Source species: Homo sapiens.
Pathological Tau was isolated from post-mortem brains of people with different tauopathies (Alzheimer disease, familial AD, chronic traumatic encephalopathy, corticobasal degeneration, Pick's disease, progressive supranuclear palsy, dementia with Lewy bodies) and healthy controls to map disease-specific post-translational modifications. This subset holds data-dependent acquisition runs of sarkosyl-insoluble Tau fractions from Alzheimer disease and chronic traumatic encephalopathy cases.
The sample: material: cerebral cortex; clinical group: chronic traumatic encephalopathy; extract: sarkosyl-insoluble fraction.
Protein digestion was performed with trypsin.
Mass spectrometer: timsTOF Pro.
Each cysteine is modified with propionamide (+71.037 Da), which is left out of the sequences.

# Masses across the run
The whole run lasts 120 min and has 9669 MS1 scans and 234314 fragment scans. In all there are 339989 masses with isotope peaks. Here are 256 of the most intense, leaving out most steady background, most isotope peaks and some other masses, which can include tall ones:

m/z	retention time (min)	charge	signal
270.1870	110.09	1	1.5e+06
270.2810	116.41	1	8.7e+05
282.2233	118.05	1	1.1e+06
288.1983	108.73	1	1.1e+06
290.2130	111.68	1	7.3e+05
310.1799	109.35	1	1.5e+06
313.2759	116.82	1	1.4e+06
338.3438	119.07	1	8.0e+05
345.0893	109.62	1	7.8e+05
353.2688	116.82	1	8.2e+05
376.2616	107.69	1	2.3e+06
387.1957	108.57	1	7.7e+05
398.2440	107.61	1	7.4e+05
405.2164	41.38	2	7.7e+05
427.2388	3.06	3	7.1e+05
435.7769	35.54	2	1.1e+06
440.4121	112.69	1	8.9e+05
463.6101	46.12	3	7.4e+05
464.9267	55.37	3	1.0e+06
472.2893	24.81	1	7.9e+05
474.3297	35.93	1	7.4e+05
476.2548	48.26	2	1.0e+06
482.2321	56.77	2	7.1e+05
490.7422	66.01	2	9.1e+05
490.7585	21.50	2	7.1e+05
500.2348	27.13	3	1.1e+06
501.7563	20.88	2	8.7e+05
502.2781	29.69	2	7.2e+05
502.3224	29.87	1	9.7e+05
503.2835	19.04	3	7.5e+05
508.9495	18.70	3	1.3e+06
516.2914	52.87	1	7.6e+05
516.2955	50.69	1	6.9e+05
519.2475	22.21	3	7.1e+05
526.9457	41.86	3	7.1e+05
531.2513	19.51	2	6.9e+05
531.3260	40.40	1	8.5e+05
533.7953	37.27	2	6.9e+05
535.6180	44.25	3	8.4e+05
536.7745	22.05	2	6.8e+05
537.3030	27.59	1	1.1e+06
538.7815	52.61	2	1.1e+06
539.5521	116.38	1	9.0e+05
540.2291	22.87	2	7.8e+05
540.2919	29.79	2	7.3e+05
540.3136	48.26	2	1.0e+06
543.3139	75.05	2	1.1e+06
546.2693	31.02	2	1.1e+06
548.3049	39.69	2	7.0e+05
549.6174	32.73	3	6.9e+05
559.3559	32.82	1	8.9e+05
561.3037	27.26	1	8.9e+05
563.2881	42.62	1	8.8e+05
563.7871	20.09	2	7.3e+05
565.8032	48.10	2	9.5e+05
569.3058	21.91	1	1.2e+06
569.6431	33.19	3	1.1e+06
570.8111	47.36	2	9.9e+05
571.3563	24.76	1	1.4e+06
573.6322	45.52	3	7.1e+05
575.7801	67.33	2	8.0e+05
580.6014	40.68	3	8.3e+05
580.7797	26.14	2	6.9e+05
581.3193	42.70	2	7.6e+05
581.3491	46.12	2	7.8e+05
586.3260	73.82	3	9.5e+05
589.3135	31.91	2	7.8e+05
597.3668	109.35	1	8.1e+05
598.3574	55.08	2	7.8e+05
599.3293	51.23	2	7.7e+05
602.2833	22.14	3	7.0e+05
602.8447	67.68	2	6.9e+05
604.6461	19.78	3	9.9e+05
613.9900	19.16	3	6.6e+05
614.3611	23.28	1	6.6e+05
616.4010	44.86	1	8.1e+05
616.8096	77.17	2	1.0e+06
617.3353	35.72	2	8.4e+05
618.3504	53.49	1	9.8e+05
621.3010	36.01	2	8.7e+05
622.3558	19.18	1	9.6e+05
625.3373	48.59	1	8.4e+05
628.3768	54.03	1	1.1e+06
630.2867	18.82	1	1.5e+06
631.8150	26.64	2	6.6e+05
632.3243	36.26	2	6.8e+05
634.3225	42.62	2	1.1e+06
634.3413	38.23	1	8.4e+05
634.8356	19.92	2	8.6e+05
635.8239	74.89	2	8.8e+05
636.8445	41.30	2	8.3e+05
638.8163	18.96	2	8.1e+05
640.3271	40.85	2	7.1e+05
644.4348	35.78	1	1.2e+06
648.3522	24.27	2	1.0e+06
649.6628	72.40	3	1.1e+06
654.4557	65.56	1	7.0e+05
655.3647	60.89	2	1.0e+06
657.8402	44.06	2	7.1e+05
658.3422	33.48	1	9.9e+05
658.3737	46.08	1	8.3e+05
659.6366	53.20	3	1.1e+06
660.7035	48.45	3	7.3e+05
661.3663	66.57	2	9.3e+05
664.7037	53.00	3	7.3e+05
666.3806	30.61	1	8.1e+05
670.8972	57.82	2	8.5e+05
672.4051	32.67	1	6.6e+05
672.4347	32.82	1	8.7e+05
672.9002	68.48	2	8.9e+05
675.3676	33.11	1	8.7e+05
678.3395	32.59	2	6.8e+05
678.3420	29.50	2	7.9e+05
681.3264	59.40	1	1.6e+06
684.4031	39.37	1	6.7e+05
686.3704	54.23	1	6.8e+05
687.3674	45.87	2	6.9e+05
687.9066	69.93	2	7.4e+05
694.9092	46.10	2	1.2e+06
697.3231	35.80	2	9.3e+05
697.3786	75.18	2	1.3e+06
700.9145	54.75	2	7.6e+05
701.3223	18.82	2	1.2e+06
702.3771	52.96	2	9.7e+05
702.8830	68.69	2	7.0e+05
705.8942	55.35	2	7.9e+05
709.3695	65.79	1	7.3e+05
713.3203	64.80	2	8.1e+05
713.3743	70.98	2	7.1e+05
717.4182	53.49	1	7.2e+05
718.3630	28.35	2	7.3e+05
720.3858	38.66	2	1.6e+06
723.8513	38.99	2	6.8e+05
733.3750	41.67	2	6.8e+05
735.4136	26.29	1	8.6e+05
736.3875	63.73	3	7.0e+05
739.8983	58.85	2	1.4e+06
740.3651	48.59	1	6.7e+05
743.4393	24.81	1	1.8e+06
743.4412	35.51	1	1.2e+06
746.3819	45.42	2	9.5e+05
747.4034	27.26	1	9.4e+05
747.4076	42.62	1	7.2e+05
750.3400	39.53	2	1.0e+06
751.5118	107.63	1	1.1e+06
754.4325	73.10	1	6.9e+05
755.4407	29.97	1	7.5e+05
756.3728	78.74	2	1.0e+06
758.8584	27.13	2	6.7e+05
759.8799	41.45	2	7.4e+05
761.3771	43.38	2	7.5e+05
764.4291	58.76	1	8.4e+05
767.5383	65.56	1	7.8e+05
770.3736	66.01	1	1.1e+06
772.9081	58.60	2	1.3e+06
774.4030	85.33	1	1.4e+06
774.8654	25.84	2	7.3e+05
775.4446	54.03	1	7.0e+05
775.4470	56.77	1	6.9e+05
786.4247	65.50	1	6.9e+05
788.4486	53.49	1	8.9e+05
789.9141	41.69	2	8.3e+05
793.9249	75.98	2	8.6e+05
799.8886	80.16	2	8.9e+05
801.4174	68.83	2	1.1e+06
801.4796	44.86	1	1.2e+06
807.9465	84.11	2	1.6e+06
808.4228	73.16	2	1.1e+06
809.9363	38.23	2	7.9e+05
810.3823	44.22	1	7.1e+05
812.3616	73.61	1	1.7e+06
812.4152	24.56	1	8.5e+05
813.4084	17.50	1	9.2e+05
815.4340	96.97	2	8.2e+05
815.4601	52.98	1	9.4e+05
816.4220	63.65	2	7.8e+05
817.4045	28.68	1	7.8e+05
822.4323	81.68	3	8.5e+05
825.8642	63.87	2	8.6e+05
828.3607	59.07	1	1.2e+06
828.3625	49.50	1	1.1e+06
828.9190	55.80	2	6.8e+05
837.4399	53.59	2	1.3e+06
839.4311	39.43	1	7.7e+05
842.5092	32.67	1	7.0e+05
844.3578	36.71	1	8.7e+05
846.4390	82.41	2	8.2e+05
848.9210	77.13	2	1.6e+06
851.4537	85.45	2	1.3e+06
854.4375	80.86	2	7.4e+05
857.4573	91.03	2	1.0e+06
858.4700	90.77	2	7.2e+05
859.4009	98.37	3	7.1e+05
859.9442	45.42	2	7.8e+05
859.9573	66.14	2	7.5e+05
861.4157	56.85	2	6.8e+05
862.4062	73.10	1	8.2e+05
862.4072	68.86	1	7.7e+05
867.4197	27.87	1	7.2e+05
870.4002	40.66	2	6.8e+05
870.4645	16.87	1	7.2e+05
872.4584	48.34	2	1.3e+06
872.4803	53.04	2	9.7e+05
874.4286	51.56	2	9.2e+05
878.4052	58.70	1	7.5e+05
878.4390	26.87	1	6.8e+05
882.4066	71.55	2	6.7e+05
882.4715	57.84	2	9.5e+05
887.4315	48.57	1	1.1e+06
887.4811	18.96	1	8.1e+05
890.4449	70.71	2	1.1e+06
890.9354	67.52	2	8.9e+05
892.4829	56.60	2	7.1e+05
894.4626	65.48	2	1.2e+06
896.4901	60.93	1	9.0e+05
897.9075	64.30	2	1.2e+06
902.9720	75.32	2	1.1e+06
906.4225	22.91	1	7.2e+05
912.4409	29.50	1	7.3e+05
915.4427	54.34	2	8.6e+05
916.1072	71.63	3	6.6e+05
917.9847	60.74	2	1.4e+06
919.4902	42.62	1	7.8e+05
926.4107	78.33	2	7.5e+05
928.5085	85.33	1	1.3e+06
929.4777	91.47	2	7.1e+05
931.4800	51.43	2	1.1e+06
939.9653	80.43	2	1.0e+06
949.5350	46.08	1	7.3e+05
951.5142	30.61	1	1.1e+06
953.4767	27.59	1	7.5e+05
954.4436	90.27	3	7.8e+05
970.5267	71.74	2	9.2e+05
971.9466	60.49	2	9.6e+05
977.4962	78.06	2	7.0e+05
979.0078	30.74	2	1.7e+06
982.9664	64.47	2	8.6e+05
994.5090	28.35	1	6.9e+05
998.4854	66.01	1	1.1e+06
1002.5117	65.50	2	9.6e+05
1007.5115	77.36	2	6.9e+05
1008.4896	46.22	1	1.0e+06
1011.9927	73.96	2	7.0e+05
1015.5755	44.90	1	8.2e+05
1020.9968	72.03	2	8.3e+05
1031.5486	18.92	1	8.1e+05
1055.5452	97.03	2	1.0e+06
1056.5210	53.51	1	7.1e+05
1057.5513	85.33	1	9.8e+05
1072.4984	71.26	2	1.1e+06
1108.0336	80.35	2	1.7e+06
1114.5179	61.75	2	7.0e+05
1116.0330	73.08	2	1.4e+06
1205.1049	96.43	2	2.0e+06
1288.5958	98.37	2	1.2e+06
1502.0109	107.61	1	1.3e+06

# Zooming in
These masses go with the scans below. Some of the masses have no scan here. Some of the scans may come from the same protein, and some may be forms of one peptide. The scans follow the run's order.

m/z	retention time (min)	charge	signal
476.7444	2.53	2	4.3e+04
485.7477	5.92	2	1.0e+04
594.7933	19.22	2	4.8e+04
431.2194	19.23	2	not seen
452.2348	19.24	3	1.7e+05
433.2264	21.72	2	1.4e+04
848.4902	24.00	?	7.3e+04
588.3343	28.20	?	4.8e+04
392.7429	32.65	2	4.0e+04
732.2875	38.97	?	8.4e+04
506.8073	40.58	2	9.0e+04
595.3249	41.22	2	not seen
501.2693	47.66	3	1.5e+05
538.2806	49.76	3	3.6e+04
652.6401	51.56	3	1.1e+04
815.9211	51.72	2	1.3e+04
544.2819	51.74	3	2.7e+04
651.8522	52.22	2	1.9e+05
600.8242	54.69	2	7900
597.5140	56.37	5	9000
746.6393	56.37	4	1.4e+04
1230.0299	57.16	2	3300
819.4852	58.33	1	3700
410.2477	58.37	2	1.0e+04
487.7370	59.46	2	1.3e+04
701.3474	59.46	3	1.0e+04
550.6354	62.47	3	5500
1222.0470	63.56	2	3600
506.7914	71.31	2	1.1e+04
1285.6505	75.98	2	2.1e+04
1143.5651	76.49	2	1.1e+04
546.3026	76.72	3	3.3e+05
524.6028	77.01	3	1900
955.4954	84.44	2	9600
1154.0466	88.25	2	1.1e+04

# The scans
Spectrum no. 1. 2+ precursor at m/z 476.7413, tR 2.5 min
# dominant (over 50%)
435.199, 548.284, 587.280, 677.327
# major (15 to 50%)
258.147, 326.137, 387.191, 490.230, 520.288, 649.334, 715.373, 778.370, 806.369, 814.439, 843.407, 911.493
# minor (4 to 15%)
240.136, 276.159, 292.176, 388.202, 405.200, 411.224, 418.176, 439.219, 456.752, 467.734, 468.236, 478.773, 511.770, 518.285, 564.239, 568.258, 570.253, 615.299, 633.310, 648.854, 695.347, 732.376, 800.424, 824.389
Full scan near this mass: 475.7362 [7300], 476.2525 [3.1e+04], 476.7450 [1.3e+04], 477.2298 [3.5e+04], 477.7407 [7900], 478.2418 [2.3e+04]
Proposed peptide: HT(-h2o)VDIEEK (85%)
Interpreted peaks:
* 677.327 = b6
* 435.199 = b4
* 548.284 = b5
* 520.288 = a5
* 258.147 = y2-H2O
* 806.369 = b7
* 649.334 = a6
* 387.191 = y3-H2O
* 778.370 = a7
* 518.285 = y4
* 405.200 = y3
* 276.159 = y2
* 292.176 = a3
* 633.310 = y5
* 615.299 = y5-H2O
* 411.224 = internal T(-h2o)VDI
* 468.236 = p-H2O^2+ isotope
* 467.734 = p-H2O^2+
* 732.376 = y6

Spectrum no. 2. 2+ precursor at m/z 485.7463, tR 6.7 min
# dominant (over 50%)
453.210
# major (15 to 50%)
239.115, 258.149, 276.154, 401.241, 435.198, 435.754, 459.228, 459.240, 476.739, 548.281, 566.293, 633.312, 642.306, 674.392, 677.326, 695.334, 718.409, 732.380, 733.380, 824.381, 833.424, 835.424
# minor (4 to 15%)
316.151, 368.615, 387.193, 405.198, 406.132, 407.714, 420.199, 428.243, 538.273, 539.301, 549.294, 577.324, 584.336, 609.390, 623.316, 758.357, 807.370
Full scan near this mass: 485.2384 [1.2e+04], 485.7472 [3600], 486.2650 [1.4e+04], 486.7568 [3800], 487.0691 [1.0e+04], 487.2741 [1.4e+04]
Relative to scan 1, this peptide measures about 18.01 Da heavier. Shared peaks include that scan's y2, y3, y5 and y6. Moved by the same mass: scan 1's b4 to 453.210, b5 to 566.293, b6 to 695.334, b7 to 824.381.
Proposed peptide: HTVDIEEK (99%)
Interpreted peaks:
* 453.210 = b4
* 833.424 = y7
* 276.154 = y2
* 566.293 = b5
* 732.380 = y6
* 633.312 = y5
* 435.198 = b4-H2O
* 695.334 = b6
* 677.326 = b6-H2O
* 258.149 = y2-H2O
* 239.115 = b2
* 824.381 = b7
* 476.739 = p-H2O^2+
* 548.281 = b5-H2O
* 316.151 = internal TVD
* 405.198 = y3
* 387.193 = y3-H2O

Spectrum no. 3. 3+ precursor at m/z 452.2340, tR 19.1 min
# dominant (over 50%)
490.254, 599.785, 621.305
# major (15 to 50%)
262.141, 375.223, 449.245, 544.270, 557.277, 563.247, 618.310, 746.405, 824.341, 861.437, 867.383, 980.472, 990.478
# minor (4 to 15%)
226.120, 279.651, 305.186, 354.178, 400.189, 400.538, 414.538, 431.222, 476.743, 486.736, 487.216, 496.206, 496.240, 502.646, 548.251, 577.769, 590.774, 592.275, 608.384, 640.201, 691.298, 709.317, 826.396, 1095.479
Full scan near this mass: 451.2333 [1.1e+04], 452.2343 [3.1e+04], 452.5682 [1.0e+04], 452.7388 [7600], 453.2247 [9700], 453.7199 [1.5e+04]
Proposed peptide: LAT(-h2o)PEDKQDIDK (90%)
Interpreted peaks:
* 621.305 = y11^2+
* 490.254 = y4
* 618.310 = y5
* 544.270 = y9^2+
* 375.223 = y3
* 861.437 = y7
* 746.405 = y6
* 990.478 = y8
* 262.141 = y2
* 980.472 = b9
* 487.216 = internal DKQD
* 431.222 = y7^2+
* 414.538 = y11^3+
* 486.736 = y8-H2O^2+

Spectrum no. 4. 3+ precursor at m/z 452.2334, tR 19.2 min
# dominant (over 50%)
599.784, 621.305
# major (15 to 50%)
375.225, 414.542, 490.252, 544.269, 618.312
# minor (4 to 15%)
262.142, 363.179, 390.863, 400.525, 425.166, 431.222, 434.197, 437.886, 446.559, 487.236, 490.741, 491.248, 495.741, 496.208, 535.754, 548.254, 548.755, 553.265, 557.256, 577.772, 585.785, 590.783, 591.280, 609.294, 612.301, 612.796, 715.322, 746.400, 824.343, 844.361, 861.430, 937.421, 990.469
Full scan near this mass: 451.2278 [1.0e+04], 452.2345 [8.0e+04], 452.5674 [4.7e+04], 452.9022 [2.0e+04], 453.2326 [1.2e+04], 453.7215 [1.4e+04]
Same precursor as scan 3 and at about the same time. Recurring here: scan 3's y5, y6, y7, y7^2+, y8, y9^2+, y11^2+ and y11^3+.
Proposed peptide: LAT(-h2o)PEDKQDIDK (90%)
Interpreted peaks:
* 621.305 = y11^2+
* 544.269 = y9^2+
* 490.252 = y4
* 618.312 = y5
* 414.542 = y11^3+
* 375.225 = y3
* 861.430 = y7
* 612.796 = y11-NH3^2+
* 990.469 = y8
* 363.179 = y9^3+
* 591.280 = b6-H2O
* 431.222 = y7^2+
* 262.142 = y2
* 390.863 = y10^3+
* 612.301 = y11-H2O^2+
* 495.741 = y8^2+
* 585.785 = y10^2+
* 487.236 = y8-NH3^2+
* 446.559 = p-NH3^3+
* 535.754 = y9-NH3^2+
* 746.400 = y6
* 609.294 = b6
* 490.741 = b9^2+
* 425.166 = internal T(-h2o)PED

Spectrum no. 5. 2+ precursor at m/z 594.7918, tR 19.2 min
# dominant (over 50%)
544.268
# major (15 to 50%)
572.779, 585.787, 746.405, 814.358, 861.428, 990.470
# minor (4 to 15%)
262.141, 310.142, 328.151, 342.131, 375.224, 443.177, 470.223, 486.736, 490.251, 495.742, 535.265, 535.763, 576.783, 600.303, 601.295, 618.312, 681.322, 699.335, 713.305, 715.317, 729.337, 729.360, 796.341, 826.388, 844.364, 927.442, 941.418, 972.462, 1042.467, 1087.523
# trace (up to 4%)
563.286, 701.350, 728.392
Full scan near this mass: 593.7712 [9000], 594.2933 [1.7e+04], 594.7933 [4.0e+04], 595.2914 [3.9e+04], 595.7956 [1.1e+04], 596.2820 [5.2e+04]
Compared with scan 4, the neutral mass is about 166.11 Da lighter. The two peak together, so the shorter may have broken off the longer in the ion source. Recurring here: that scan's y3, y4, y5, y6, y7, y8, y8^2+ and y9^2+. Moved by the same mass: that scan's b6 to 443.177 (b4 here).
Proposed peptide: TPEDKQDIDK (99%)
Interpreted peaks:
* 544.268 = y9^2+
* 990.470 = y8
* 861.428 = y7
* 585.787 = p-H2O^2+
* 814.358 = b7
* 746.405 = y6
* 375.224 = y3
* 1042.467 = b9
* 262.141 = y2
* 927.442 = b8
* 618.312 = y5
* 495.742 = y8^2+
* 490.251 = y4
* 443.177 = b4
* 535.265 = y9-H2O^2+
* 600.303 = y5-H2O
* 342.131 = internal PED
* 470.223 = internal PEDK
* 1087.523 = y9
* 486.736 = y8-H2O^2+
* 699.335 = b6
* 713.305 = internal PEDKQD
* 972.462 = y8-H2O
* 328.151 = b3
* 796.341 = b7-H2O
* 310.142 = b3-H2O
* 681.322 = b6-H2O
* 728.392 = y6-H2O

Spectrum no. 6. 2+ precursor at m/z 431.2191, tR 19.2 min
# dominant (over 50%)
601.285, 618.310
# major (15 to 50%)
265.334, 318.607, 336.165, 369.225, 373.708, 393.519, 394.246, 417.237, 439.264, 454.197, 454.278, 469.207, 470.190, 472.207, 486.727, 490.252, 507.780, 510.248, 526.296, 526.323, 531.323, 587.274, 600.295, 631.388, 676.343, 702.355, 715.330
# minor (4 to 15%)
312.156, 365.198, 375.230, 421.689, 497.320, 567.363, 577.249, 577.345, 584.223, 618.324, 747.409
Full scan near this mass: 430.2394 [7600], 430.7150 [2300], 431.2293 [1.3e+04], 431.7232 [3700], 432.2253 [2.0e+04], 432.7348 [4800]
Relative to scan 5, this peptide measures about 327.15 Da lighter. Recurring here: that scan's y3, y4 and y5. Shifted by that mass: scan 5's b8 to 600.295 (b5 here), b9 to 715.330 (b6 here).
Proposed peptide: DKQDIDK (99%)
Interpreted peaks:
* 618.310 = y5
* 601.285 = y5-NH3
* 600.295 = b5
* 715.330 = b6
* 490.252 = y4
* 373.708 = y6^2+
* 470.190 = b4-NH3
* 472.207 = internal QDID
* 469.207 = b4-H2O
* 365.198 = y6-NH3^2+
* 375.230 = y3

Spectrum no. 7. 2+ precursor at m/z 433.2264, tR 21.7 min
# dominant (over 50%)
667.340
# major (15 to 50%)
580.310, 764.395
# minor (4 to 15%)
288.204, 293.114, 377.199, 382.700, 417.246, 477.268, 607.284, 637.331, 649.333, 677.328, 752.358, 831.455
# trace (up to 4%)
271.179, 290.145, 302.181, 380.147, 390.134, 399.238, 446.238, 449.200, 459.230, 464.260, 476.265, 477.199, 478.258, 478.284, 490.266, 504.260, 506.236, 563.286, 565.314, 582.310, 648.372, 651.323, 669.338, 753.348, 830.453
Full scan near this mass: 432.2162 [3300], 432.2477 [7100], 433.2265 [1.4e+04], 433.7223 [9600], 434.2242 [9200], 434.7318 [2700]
Proposed peptide: TPSYEIR (99%)
Interpreted peaks:
* 667.340 = y5
* 580.310 = y4
* 764.395 = y6
* 417.246 = y3
* 288.204 = y2
* 649.333 = y5-H2O
* 382.700 = y6^2+
* 293.114 = internal YE
* 380.147 = internal SYE
* 399.238 = y3-H2O
* 271.179 = y2-NH3
* 477.199 = internal PSYE
* 449.200 = b4
* 563.286 = y4-NH3

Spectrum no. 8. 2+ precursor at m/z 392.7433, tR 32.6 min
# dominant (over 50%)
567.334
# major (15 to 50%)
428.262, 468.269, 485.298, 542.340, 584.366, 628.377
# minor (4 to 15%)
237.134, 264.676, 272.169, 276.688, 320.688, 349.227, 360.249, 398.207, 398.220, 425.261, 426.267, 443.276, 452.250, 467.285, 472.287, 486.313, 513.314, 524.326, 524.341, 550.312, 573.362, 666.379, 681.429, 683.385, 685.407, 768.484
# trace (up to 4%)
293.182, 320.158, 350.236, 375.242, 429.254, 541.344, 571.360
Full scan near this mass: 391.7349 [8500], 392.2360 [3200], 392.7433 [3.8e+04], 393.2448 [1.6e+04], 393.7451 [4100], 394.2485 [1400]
Proposed peptide: none found

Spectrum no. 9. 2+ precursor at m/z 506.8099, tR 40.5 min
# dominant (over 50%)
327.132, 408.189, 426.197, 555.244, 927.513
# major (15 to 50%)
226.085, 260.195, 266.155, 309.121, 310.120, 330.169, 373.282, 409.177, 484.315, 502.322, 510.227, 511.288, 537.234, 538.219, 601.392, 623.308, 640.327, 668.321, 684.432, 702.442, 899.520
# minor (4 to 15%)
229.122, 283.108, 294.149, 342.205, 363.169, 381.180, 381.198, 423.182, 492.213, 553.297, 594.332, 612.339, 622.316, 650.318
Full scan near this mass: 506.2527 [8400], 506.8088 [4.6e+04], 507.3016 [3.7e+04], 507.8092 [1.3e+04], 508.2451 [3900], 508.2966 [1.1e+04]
Proposed peptide: IS(-h2o)QTVEILK (75%); or ISQT(-h2o)VEILK (15%)
Interpreted peaks for the leading candidate:
* 601.392 = y5
* 502.322 = y4
* 702.442 = y6
* 640.327 = b6
* 899.520 = y8
* 623.308 = b6-NH3
* 484.315 = y4-H2O
* 330.169 = internal TVE
* 373.282 = y3
* 684.432 = y6-H2O
* 260.195 = y2
* 511.288 = b5
* 294.149 = b3-NH3
* 342.205 = internal VEI
* 622.316 = b6-H2O
* 612.339 = a6

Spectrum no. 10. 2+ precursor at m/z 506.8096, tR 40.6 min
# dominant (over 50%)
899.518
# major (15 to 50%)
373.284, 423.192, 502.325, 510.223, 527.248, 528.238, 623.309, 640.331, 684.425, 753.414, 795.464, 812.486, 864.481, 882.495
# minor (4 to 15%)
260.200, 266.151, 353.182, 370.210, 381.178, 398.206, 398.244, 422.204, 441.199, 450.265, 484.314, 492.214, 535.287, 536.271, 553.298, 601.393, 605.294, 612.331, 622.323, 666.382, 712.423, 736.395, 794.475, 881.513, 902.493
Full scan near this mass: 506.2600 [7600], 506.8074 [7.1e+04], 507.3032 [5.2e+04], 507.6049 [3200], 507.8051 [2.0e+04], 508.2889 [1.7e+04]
Proposed peptide: ISQT(-h2o)VEILK (90%)
Interpreted peaks:
* 899.518 = y8
* 795.464 = y7-NH3
* 640.331 = b6
* 812.486 = y7
* 502.325 = y4
* 882.495 = y8-NH3
* 373.284 = y3
* 684.425 = y6
* 753.414 = b7
* 623.309 = b6-NH3
* 794.475 = y7-H2O
* 601.393 = y5
* 881.513 = y8-H2O
* 450.265 = y8^2+
* 736.395 = b7-NH3
* 622.323 = b6-H2O
* 398.206 = internal SQT(-h2o)V
* 260.200 = y2
* 484.314 = y4-H2O

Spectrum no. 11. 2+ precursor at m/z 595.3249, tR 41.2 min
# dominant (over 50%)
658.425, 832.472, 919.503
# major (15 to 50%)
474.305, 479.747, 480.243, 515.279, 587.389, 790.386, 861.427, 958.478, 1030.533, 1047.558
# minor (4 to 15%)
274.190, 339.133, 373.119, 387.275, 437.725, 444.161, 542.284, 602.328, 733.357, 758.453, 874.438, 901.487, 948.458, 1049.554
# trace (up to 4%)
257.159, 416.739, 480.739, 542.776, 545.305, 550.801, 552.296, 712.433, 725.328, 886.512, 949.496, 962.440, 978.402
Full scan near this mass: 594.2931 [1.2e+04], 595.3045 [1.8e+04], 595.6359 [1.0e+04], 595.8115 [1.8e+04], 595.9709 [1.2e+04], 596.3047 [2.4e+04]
Proposed peptide: AAQSCALSLVR (99%)
Interpreted peaks:
* 919.503 = y8
* 658.425 = y6
* 832.472 = y7
* 587.389 = y5
* 474.305 = y4
* 1047.558 = y9
* 515.279 = y9-H2O^2+
* 1030.533 = y9-NH3
* 387.275 = y3
* 901.487 = y8-H2O
* 274.190 = y2
* 416.739 = y7^2+
* 257.159 = y2-NH3
* 550.801 = y10-H2O^2+

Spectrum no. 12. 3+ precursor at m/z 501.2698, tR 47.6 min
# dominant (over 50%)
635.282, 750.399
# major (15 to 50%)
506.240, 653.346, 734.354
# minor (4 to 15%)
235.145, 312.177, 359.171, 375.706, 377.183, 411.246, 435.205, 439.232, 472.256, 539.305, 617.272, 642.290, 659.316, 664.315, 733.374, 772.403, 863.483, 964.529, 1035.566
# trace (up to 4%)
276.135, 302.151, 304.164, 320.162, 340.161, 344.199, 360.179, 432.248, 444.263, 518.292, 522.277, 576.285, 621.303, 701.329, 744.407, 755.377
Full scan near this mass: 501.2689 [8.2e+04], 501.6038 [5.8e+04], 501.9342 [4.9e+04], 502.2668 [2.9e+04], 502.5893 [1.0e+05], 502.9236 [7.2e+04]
Proposed peptide: YVGFATLPNQVHR (99%)
Interpreted peaks:
* 750.399 = y6
* 653.346 = y5
* 863.483 = y7
* 375.706 = y6^2+
* 964.529 = y8
* 235.145 = a2
* 733.374 = y6-NH3
* 539.305 = y4
* 1035.566 = y9
* 411.246 = y3
* 377.183 = internal GFAT
* 439.232 = internal PNQV
* 312.177 = y2
* 340.161 = internal PNQ
* 320.162 = b3
* 302.151 = b3-H2O
* 276.135 = internal GFA
* 621.303 = b6-H2O
* 304.164 = internal VGF
* 432.248 = y7^2+
* 522.277 = y4-NH3
* 518.292 = y9^2+
* 576.285 = internal PNQVH

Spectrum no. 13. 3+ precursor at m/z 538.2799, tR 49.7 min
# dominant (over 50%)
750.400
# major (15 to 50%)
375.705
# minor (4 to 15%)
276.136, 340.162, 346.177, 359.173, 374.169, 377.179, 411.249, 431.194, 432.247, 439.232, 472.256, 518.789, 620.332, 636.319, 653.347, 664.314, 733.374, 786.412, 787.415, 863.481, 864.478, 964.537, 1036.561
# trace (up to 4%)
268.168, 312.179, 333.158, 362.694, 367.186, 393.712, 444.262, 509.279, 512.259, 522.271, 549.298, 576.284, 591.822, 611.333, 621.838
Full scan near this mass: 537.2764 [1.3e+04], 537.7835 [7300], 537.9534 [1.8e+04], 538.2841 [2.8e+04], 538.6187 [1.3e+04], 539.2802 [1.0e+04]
Compared with scan 12, this peptide measures about 111.03 Da heavier. The peaks in common include scan 12's y2, y3, y5, y6, y6^2+, y7, y7^2+ and y8. Shifted by that mass: scan 12's b3 to 431.194 (b4 here).
Proposed peptide: (pyro)-QYVGFATLPNQVHR (99%)
Interpreted peaks:
* 750.400 = y6
* 375.705 = y6^2+
* 374.169 = b3
* 431.194 = b4
* 964.537 = y8
* 863.481 = y7
* 653.347 = y5
* 733.374 = y6-NH3
* 439.232 = internal PNQV
* 620.332 = y11^2+
* 340.162 = internal PNQ
* 346.177 = a3
* 411.249 = y3
* 636.319 = y5-NH3
* 432.247 = y7^2+
* 276.136 = internal GFA
* 377.179 = internal GFAT
* 611.333 = y11-H2O^2+
* 312.179 = y2
* 522.271 = y4-NH3
* 367.186 = y6-NH3^2+
* 591.822 = y10^2+
* 509.279 = y9-H2O^2+

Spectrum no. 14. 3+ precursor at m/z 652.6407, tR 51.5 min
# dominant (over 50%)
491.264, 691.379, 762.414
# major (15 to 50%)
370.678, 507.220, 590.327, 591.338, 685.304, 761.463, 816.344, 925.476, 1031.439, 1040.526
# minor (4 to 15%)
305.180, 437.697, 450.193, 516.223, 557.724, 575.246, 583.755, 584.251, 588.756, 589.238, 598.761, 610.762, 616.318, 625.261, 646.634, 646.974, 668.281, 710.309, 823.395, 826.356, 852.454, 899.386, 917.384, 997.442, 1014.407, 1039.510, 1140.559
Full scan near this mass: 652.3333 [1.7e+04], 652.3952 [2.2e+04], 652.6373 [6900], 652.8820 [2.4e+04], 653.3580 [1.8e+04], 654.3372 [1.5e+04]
Proposed peptide: FTAHNNMTNYATVWASK (99%)
Interpreted peaks:
* 762.414 = y7
* 691.379 = y6
* 491.264 = y4
* 1031.439 = b9
* 925.476 = y8
* 685.304 = b6
* 590.327 = y5
* 816.344 = b7
* 507.220 = b9-H2O^2+
* 516.223 = b9^2+
* 917.384 = b8
* 826.356 = b14^2+
* 646.974 = p-NH3^3+
* 899.386 = b8-H2O
* 1039.510 = y9
* 1014.407 = b9-NH3
* 305.180 = y3
* 668.281 = b6-NH3
* 450.193 = b8-H2O^2+
* 589.238 = b10-NH3^2+
* 1140.559 = y10
* 646.634 = p-H2O^3+
* 588.756 = b10-H2O^2+

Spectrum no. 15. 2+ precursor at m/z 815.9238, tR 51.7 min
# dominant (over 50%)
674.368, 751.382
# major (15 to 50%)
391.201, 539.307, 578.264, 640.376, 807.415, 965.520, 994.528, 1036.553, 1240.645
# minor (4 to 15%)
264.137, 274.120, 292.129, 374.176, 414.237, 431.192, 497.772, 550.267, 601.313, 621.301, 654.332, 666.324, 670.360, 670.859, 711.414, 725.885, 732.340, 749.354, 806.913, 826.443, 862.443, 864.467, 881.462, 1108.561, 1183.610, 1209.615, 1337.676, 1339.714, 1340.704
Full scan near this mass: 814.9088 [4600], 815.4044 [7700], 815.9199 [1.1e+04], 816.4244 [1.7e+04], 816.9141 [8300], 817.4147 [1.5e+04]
Proposed peptide: QYVGFATLPN(deam)QVHR (98%)
Interpreted peaks:
* 751.382 = y6
* 807.415 = p-NH3^2+
* 539.307 = y4
* 1036.553 = y9
* 965.520 = y8
* 1240.645 = y11
* 578.264 = b5-NH3
* 391.201 = b3
* 654.332 = y5
* 431.192 = b4-NH3
* 864.467 = y7
* 264.137 = a2
* 806.913 = p-H2O^2+
* 749.354 = b7-H2O
* 862.443 = b8-H2O
* 666.324 = b6
* 292.129 = b2
* 1339.714 = y12
* 670.859 = y12^2+ isotope
* 670.360 = y12^2+
* 374.176 = b3-NH3
* 274.120 = b2-H2O

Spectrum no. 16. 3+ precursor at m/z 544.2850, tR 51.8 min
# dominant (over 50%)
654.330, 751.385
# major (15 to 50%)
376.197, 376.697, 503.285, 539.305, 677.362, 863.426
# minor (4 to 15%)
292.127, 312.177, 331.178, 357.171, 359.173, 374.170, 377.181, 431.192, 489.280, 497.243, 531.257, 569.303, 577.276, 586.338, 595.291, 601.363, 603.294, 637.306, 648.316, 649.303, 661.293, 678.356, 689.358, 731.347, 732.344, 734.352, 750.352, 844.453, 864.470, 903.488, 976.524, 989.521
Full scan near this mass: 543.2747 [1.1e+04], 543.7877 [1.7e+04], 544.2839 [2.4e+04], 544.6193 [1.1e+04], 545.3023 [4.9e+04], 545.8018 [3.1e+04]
Same neutral mass as scan 15, in a different charge state and at about the same time. The peaks in common include that scan's b2, y4, y5, y6 and y7.
Proposed peptide: QYVGFATLPN(deam)QVHR (95%)
Interpreted peaks:
* 751.385 = y6
* 654.330 = y5
* 539.305 = y4
* 376.197 = y6^2+
* 863.426 = b8-NH3
* 431.192 = b4-NH3
* 637.306 = y5-NH3
* 595.291 = b5
* 648.316 = b6-H2O
* 864.470 = y7
* 577.276 = b5-H2O
* 377.181 = internal GFAT
* 649.303 = b6-NH3
* 750.352 = b7-NH3
* 312.177 = y2
* 374.170 = b3-NH3
* 734.352 = y6-NH3
* 292.127 = b2

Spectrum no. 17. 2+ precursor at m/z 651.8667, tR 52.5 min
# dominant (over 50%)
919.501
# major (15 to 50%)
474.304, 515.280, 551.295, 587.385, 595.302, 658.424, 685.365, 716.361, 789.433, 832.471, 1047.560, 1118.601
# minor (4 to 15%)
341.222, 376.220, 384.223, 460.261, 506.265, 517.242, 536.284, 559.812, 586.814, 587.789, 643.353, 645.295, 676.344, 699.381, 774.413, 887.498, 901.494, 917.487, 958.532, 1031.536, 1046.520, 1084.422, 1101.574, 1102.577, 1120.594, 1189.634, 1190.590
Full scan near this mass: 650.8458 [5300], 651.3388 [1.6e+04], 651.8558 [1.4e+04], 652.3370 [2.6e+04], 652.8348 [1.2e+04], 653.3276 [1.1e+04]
Relative to scan 11, the neutral mass is about 113.08 Da heavier. Shared peaks include that scan's y4, y5, y6, y7, y8 and y9.
Proposed peptide: LAAQSCALSLVR (99%)
Interpreted peaks:
* 919.501 = y8
* 658.424 = y6
* 832.471 = y7
* 1118.601 = y10
* 474.304 = y4
* 587.385 = y5
* 1047.560 = y9
* 515.280 = y9-H2O^2+
* 551.295 = y10-NH3^2+
* 1189.634 = y11
* 901.494 = y8-H2O
* 645.295 = b6
* 1102.577 = y10-NH3 isotope
* 586.814 = y11-NH3^2+
* 1101.574 = y10-NH3
* 643.353 = p-NH3^2+
* 460.261 = y8^2+
* 384.223 = b4

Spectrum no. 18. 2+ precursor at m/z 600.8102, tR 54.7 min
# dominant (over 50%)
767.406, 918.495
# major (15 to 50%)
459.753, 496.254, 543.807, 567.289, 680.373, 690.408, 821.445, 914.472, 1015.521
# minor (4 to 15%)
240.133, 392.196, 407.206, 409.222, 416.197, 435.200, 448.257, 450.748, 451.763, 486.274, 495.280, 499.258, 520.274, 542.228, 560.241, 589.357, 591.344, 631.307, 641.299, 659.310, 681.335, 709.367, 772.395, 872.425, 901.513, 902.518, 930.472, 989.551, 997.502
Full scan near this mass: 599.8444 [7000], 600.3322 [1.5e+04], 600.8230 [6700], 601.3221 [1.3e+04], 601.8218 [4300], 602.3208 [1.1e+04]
Proposed peptide: GQTFSLASSFR (99%)
Interpreted peaks:
* 767.406 = y7
* 1015.521 = y9
* 567.289 = y5
* 914.472 = y8
* 680.373 = y6
* 496.254 = y4
* 409.222 = y3
* 997.502 = y9-H2O
* 416.197 = b4-H2O
* 499.258 = y9-H2O^2+
* 392.196 = y3-NH3

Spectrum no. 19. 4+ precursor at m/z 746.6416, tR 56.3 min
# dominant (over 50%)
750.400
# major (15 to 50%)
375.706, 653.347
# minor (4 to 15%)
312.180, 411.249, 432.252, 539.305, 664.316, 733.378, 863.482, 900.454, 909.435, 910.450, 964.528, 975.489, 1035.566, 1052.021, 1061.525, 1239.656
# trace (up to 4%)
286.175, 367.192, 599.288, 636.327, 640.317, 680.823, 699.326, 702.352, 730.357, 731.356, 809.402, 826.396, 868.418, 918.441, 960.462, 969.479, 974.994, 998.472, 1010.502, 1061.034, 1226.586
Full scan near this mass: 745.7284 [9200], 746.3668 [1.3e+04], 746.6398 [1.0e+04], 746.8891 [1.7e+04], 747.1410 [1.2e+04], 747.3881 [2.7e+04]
Compared with scan 12, this peptide measures about 1481.75 Da heavier. Shared peaks include that scan's y4, y5, y6, y6^2+, y7, y7^2+, y8 and y9.
Proposed peptide: LATPEDKQDIDKQYVGFATLPNQVHR (90%)
Interpreted peaks:
* 750.400 = y6
* 375.706 = y6^2+
* 653.347 = y5
* 733.378 = y6-NH3
* 1052.021 = b19-H2O^2+
* 964.528 = y8
* 863.482 = y7
* 1035.566 = y9
* 312.180 = y2
* 539.305 = y4
* 975.489 = b17^2+ isotope
* 432.252 = y7^2+
* 1239.656 = y11
* 411.249 = y3
* 1010.502 = b18^2+
* 998.472 = b9
* 636.327 = y5-NH3
* 367.192 = y6-NH3^2+
* 1226.586 = b11
* 1061.034 = b19^2+
* 974.994 = b17^2+
* 286.175 = b3

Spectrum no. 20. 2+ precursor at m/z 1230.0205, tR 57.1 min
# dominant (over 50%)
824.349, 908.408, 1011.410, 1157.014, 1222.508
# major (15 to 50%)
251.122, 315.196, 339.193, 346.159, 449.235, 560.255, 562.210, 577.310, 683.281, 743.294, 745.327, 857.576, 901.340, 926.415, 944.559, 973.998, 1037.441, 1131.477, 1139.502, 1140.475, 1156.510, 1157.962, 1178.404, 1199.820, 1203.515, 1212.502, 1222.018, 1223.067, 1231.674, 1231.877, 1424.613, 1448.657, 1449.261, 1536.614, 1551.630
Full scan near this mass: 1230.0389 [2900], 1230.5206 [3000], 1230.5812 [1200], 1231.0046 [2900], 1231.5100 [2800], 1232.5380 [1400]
Proposed peptide: FMCEVQVEGYNYTGM(ox)GNSTNK (90%)
Interpreted peaks:
* 824.349 = y8
* 908.408 = b7
* 1551.630 = y14
* 1037.441 = b8
* 683.281 = y12^2+
* 449.235 = y4
* 251.122 = a2

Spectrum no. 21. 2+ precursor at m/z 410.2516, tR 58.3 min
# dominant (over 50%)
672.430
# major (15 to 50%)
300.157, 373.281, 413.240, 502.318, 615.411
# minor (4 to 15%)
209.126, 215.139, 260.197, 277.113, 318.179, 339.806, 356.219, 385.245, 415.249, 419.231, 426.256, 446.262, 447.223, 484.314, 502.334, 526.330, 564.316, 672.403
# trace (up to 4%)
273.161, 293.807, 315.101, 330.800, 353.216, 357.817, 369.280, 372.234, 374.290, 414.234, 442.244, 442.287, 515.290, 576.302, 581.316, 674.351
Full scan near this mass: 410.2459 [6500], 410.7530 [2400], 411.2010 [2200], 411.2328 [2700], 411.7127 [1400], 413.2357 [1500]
Proposed peptide: FGIEIIK (90%)
Interpreted peaks:
* 672.430 = y6
* 413.240 = internal GIEI
* 300.157 = internal GIE
* 502.318 = y4
* 373.281 = y3
* 615.411 = y5
* 484.314 = y4-H2O
* 419.231 = a4
* 260.197 = y2
* 447.223 = b4
* 318.179 = b3
* 356.219 = internal IEI

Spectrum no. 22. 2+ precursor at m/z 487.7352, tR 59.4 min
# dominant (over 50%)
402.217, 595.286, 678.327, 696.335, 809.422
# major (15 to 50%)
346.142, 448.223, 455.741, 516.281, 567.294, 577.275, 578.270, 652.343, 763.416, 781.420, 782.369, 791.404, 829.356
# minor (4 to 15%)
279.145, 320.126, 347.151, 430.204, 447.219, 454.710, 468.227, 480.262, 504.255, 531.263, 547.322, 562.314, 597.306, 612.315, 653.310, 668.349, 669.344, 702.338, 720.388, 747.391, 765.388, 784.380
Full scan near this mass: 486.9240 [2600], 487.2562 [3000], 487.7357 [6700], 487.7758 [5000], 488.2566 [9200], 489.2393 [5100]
Proposed peptide: KGFDFTLM(ox) (95%)
Interpreted peaks:
* 696.335 = b6
* 809.422 = b7
* 678.327 = b6-H2O
* 595.286 = b5
* 781.420 = a7
* 782.369 = y7-CH4SO
* 448.223 = b4
* 791.404 = b7-H2O
* 577.275 = b5-H2O
* 567.294 = a5
* 578.270 = b5-NH3
* 320.126 = internal GFD
* 430.204 = b4-H2O

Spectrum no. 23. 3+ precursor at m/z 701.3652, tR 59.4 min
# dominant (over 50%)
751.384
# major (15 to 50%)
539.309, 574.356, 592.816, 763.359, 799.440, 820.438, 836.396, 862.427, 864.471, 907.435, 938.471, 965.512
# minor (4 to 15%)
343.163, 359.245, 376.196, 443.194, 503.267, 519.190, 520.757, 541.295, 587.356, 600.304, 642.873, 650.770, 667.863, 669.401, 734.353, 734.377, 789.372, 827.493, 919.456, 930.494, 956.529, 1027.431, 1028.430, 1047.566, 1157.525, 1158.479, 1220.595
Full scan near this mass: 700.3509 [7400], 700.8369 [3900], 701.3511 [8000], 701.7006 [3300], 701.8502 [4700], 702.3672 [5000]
Against scan 16, the neutral mass is about 471.24 Da heavier. Shared peaks include that scan's y4, y6, y6^2+ and y7. Moved by the same mass: scan 16's b2 to 763.359 (b6 here).
Proposed peptide: DIDKQYVGFATLPN(deam)QVHR (80%)
Interpreted peaks:
* 751.384 = y6
* 763.359 = b6
* 864.471 = y7
* 539.309 = y4
* 965.512 = y8
* 862.427 = b7
* 376.196 = y6^2+
* 919.456 = b8
* 1220.595 = b11-H2O
* 343.163 = internal N(deam)QV
* 600.304 = b5
* 734.353 = y6-NH3

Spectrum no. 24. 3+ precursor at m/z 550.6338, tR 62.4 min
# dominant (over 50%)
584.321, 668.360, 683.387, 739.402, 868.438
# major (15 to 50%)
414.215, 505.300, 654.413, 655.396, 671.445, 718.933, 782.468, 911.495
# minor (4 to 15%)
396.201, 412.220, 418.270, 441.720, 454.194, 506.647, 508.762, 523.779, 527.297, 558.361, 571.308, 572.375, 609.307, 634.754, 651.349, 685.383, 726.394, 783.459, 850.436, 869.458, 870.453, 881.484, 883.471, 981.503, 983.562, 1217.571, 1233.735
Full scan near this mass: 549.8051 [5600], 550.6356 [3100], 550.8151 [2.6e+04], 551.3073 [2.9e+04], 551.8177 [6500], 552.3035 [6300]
Proposed peptide: LYHLGVVEAYSGLTK (99%)
Interpreted peaks:
* 683.387 = b6
* 739.402 = y7
* 868.438 = y8
* 668.360 = y6
* 584.321 = b5
* 505.300 = y5
* 655.396 = a6
* 782.468 = b7
* 911.495 = b8
* 414.215 = b3
* 396.201 = b3-H2O
* 418.270 = y4
* 527.297 = b4
* 850.436 = y8-H2O

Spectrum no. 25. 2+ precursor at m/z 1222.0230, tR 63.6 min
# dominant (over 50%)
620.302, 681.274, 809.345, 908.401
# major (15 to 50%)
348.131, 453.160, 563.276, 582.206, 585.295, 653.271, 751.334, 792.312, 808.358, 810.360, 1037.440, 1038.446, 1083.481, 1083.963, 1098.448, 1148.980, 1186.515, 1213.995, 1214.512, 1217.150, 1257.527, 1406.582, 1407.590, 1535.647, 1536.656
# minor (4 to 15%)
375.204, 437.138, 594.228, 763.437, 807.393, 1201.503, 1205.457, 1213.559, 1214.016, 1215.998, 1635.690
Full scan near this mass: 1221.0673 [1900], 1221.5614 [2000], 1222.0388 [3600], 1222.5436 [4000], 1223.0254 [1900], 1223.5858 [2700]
Relative to scan 20, this peptide measures about 16.00 Da lighter. Recurring here: that scan's b7 and b8. Shifted by that mass: that scan's y8 to 808.358, y14 to 1535.647.
Proposed peptide: FMCEVQVEGYNYTGMGNSTNK (99%)
Interpreted peaks:
* 809.345 = b6
* 908.401 = b7
* 681.274 = b5
* 620.302 = y6
* 808.358 = y8
* 1186.515 = y11
* 1536.656 = y14 isotope
* 1038.446 = b8 isotope
* 1037.440 = b8
* 453.160 = b3
* 1407.590 = y13 isotope
* 1535.647 = y14
* 792.312 = b6-NH3
* 1257.527 = b10
* 751.334 = y7
* 1406.582 = y13
* 563.276 = y5
* 582.206 = b4
* 1635.690 = b13

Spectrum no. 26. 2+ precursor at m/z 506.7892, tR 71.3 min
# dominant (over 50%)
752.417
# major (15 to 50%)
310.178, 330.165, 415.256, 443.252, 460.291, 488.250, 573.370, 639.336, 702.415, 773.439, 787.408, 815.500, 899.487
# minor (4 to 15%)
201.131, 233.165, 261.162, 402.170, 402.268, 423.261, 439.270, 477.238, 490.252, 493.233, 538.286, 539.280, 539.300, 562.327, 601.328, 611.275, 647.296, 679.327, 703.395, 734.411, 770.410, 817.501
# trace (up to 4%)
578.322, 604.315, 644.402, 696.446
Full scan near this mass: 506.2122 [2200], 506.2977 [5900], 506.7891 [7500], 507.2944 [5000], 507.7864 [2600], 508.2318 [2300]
Proposed peptide: LFLTDLYK (99%)
Interpreted peaks:
* 752.417 = y6
* 639.336 = y5
* 899.487 = y7
* 330.165 = internal LTD
* 310.178 = y2
* 443.252 = internal LTDL
* 423.261 = y3
* 538.286 = y4
* 261.162 = b2
* 477.238 = internal FLTD
* 233.165 = a2
* 734.411 = y6-H2O
* 493.233 = internal TDLY
* 703.395 = b6

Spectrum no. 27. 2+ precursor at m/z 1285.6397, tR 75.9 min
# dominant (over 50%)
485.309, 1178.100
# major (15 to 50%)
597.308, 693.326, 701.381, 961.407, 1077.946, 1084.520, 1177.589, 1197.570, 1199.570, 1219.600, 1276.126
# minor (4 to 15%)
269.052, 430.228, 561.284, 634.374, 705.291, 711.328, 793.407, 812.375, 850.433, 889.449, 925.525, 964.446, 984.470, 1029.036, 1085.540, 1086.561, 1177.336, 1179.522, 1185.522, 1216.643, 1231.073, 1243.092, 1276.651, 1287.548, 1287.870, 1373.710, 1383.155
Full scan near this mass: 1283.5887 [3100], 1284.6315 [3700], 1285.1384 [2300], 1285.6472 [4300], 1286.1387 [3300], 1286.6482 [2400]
Proposed peptide: NTPSPDVTLGTNPGTEDIQ(deam)FPIQK (60%); or NTPSPDVTLGTNPGTEDIQFPIQK picked at isotope +1 (15%)
Interpreted peaks for the leading candidate:
* 1178.100 = y22^2+
* 485.309 = y4
* 693.326 = b7-H2O
* 1197.570 = b12
* 1219.600 = y10
* 711.328 = b7
* 1276.651 = y11
* 812.375 = b8
* 1373.710 = y12

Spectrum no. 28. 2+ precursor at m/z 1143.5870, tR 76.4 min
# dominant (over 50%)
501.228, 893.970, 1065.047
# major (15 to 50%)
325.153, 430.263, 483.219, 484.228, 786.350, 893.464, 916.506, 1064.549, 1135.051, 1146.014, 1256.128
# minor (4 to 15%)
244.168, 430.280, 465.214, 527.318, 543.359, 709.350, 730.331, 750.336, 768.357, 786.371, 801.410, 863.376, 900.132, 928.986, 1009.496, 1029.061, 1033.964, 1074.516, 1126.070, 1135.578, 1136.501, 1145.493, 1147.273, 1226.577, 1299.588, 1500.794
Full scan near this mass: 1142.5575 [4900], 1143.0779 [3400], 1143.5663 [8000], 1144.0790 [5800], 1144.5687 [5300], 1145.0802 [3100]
Proposed peptide: SAPSSAPSTPLSTDAPEFLSVPK (90%)
Interpreted peaks:
* 501.228 = b6
* 893.970 = y17^2+ isotope
* 893.464 = y17^2+
* 1135.051 = p-NH3^2+
* 483.219 = b6-H2O
* 1064.549 = y21^2+
* 916.506 = y8
* 430.263 = y4
* 325.153 = b4-H2O
* 1500.794 = y14
* 928.986 = y18^2+
* 244.168 = y2
* 786.371 = b9
* 1299.588 = b14
* 801.410 = y15^2+
* 543.359 = y5
* 768.357 = b9-H2O

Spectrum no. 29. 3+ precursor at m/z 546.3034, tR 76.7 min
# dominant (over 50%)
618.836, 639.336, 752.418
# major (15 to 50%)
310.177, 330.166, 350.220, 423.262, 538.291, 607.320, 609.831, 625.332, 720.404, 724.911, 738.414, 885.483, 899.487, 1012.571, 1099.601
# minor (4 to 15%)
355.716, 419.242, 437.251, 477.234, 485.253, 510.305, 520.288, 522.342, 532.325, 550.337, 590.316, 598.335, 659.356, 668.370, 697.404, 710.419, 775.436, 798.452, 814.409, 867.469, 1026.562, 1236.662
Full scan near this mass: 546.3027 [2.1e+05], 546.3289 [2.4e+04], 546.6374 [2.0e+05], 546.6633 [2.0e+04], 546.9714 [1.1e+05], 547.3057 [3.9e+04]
Compared with scan 26, the neutral mass is about 624.32 Da heavier. Shared peaks include that scan's y2, y3, y5, y6 and y7. Moved by the same mass: scan 26's b2 to 885.483 (b8 here).
Proposed peptide: STLVHSLFLTDLYK (99%)
Interpreted peaks:
* 639.336 = y5
* 752.418 = y6
* 618.836 = y10^2+
* 899.487 = y7
* 720.404 = b7-H2O
* 625.332 = b6
* 738.414 = b7
* 885.483 = b8
* 310.177 = y2
* 423.262 = y3
* 609.831 = y10-H2O^2+
* 724.911 = y12^2+
* 607.320 = b6-H2O
* 330.166 = internal LTD
* 350.220 = internal LVH
* 1012.571 = y8
* 437.251 = internal LVHS
* 668.370 = y11^2+
* 520.288 = b5-H2O
* 1236.662 = y10
* 775.436 = y13^2+
* 477.234 = internal FLTD
* 485.253 = internal HSLF
* 710.419 = a7
* 867.469 = b8-H2O

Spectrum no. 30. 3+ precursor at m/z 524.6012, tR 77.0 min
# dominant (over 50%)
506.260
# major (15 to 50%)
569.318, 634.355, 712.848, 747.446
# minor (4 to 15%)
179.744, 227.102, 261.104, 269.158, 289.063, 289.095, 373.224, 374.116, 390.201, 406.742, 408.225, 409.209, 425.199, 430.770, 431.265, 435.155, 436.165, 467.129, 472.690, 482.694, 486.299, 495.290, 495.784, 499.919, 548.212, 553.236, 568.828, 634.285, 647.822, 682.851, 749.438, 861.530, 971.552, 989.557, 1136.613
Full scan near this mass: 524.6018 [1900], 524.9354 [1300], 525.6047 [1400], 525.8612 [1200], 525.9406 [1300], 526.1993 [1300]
Proposed peptide: NCFFEIIKPFDK (99%)
Interpreted peaks:
* 506.260 = y4
* 634.355 = y5
* 747.446 = y6
* 436.165 = b3
* 430.770 = y7^2+
* 289.095 = b2
* 409.209 = y3
* 390.201 = internal FEI
* 1136.613 = y9
* 568.828 = y9^2+
* 989.557 = y8
* 495.290 = y8^2+
* 971.552 = y8-H2O
* 373.224 = internal KPF
* 261.104 = a2

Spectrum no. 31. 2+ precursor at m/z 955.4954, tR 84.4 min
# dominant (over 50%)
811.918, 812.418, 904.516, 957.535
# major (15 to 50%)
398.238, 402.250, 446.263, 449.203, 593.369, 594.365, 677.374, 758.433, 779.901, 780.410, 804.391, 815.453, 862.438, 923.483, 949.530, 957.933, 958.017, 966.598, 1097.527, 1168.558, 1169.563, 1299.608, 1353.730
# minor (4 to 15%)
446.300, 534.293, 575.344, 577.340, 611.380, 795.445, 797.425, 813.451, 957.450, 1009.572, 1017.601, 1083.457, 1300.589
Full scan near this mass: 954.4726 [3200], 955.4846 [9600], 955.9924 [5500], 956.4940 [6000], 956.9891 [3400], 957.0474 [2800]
Proposed peptide: SVTPLLMACNAYELSVK (99%)
Interpreted peaks:
* 812.418 = y14^2+ isotope
* 811.918 = y14^2+
* 862.438 = y15^2+
* 1097.527 = y9
* 1169.563 = y10 isotope
* 1168.558 = y10
* 1299.608 = y11
* 593.369 = b6-H2O
* 923.483 = y8
* 611.380 = b6
* 795.445 = b8-H2O
* 575.344 = y5
* 813.451 = b8
* 446.300 = y4

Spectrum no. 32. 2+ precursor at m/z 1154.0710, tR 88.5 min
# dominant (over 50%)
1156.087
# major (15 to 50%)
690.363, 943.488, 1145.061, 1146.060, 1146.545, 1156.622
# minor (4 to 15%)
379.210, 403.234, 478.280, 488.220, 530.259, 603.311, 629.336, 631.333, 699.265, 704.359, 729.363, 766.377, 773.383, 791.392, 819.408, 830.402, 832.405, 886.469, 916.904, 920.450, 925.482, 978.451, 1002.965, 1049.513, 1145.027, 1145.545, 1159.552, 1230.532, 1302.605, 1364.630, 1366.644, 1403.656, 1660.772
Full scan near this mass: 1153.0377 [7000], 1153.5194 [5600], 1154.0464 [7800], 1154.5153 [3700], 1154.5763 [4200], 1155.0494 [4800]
Proposed peptide: IAECLQTISDLETECLDLR (99%)
Interpreted peaks:
* 690.363 = y5
* 1145.061 = p-H2O^2+
* 943.488 = b8
* 729.363 = b6
* 1364.630 = y11
* 830.402 = b7
* 403.234 = y3
* 920.450 = y7
* 819.408 = y6
* 488.220 = b4
* 925.482 = b8-H2O
* 1145.545 = b10
* 1049.513 = y8

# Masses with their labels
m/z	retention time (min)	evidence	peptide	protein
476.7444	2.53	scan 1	HT(-h2o)VDIEEK	SEPTIN5
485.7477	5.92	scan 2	HTVDIEEK	SEPTIN5
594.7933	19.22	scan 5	TPEDKQDIDK	SEPTIN5
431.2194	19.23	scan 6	DKQDIDK	SEPTIN5
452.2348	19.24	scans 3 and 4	LAT(-h2o)PEDKQDIDK	SEPTIN5
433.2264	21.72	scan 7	TPSYEIR	DHX9
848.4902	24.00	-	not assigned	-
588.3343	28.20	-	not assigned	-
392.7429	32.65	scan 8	not assigned	-
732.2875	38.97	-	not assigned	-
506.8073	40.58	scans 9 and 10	ISQT(-h2o)VEILK	SEPTIN5
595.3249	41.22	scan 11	AAQSCALSLVR	DHX9
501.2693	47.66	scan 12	YVGFATLPNQVHR	SEPTIN5 (or a close relative)
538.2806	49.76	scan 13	(pyro)-QYVGFATLPNQVHR	SEPTIN5
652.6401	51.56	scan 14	FTAHNNMTNYATVWASK	DHX9
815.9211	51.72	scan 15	QYVGFATLPN(deam)QVHR	SEPTIN5
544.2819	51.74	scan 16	QYVGFATLPN(deam)QVHR	SEPTIN5
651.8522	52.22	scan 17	LAAQSCALSLVR	DHX9
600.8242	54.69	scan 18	GQTFSLASSFR	SUGP2
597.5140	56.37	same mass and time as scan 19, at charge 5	LATPEDKQDIDKQYVGFATLPNQVHR	SEPTIN5
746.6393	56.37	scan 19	LATPEDKQDIDKQYVGFATLPNQVHR	SEPTIN5
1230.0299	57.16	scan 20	FMCEVQVEGYNYTGM(ox)GNSTNK	DHX9
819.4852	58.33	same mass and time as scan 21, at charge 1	FGIEIIK	SUGP2
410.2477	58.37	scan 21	FGIEIIK	SUGP2
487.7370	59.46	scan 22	KGFDFTLM(ox)	SEPTIN5 (or a close relative)
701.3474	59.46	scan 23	DIDKQYVGFATLPN(deam)QVHR (uncertain)	SEPTIN5, if the peptide is right
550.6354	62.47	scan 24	LYHLGVVEAYSGLTK	DHX9
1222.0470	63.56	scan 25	FMCEVQVEGYNYTGMGNSTNK	DHX9
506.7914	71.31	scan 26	LFLTDLYK	SEPTIN5
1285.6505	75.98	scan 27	NTPSPDVTLGTNPGTEDIQ(deam)FPIQK (uncertain)	SUGP2, if the peptide is right
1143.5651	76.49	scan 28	SAPSSAPSTPLSTDAPEFLSVPK	PITPNC1
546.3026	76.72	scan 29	STLVHSLFLTDLYK	SEPTIN5
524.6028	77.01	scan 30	NCFFEIIKPFDK	SUGP2
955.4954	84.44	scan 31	SVTPLLMACNAYELSVK	SUGP2
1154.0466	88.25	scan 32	IAECLQTISDLETECLDLR	ATG16L1

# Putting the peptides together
- Scans 1, 2, 3, 4, 5, 6, 9, 10, 12, 13, 15, 16, 19, 22, 26 and 29: 11 peptides of Septin-5 (SEPTIN5, Q99719). These scans cover residues 11-36, 41-48, 58-71 and 82-98 of its 369 residues. 2 of the peptides could also come from a close relative. Scan 23 may belong here too.
- Scans 7, 11, 14, 17, 20, 24 and 25: 6 peptides of ATP-dependent RNA helicase A (DHX9, Q08211). These scans cover residues 18-24, 34-54, 237-248, 250-264 and 739-755 of its 1270 residues.
- Scans 18, 21, 30 and 31: 4 peptides of SURP and G-patch domain-containing protein 2 (SUGP2, Q8IX01). These scans cover residues 328-334, 416-427, 439-455 and 484-494 of its 1082 residues. Scan 27 may belong here too.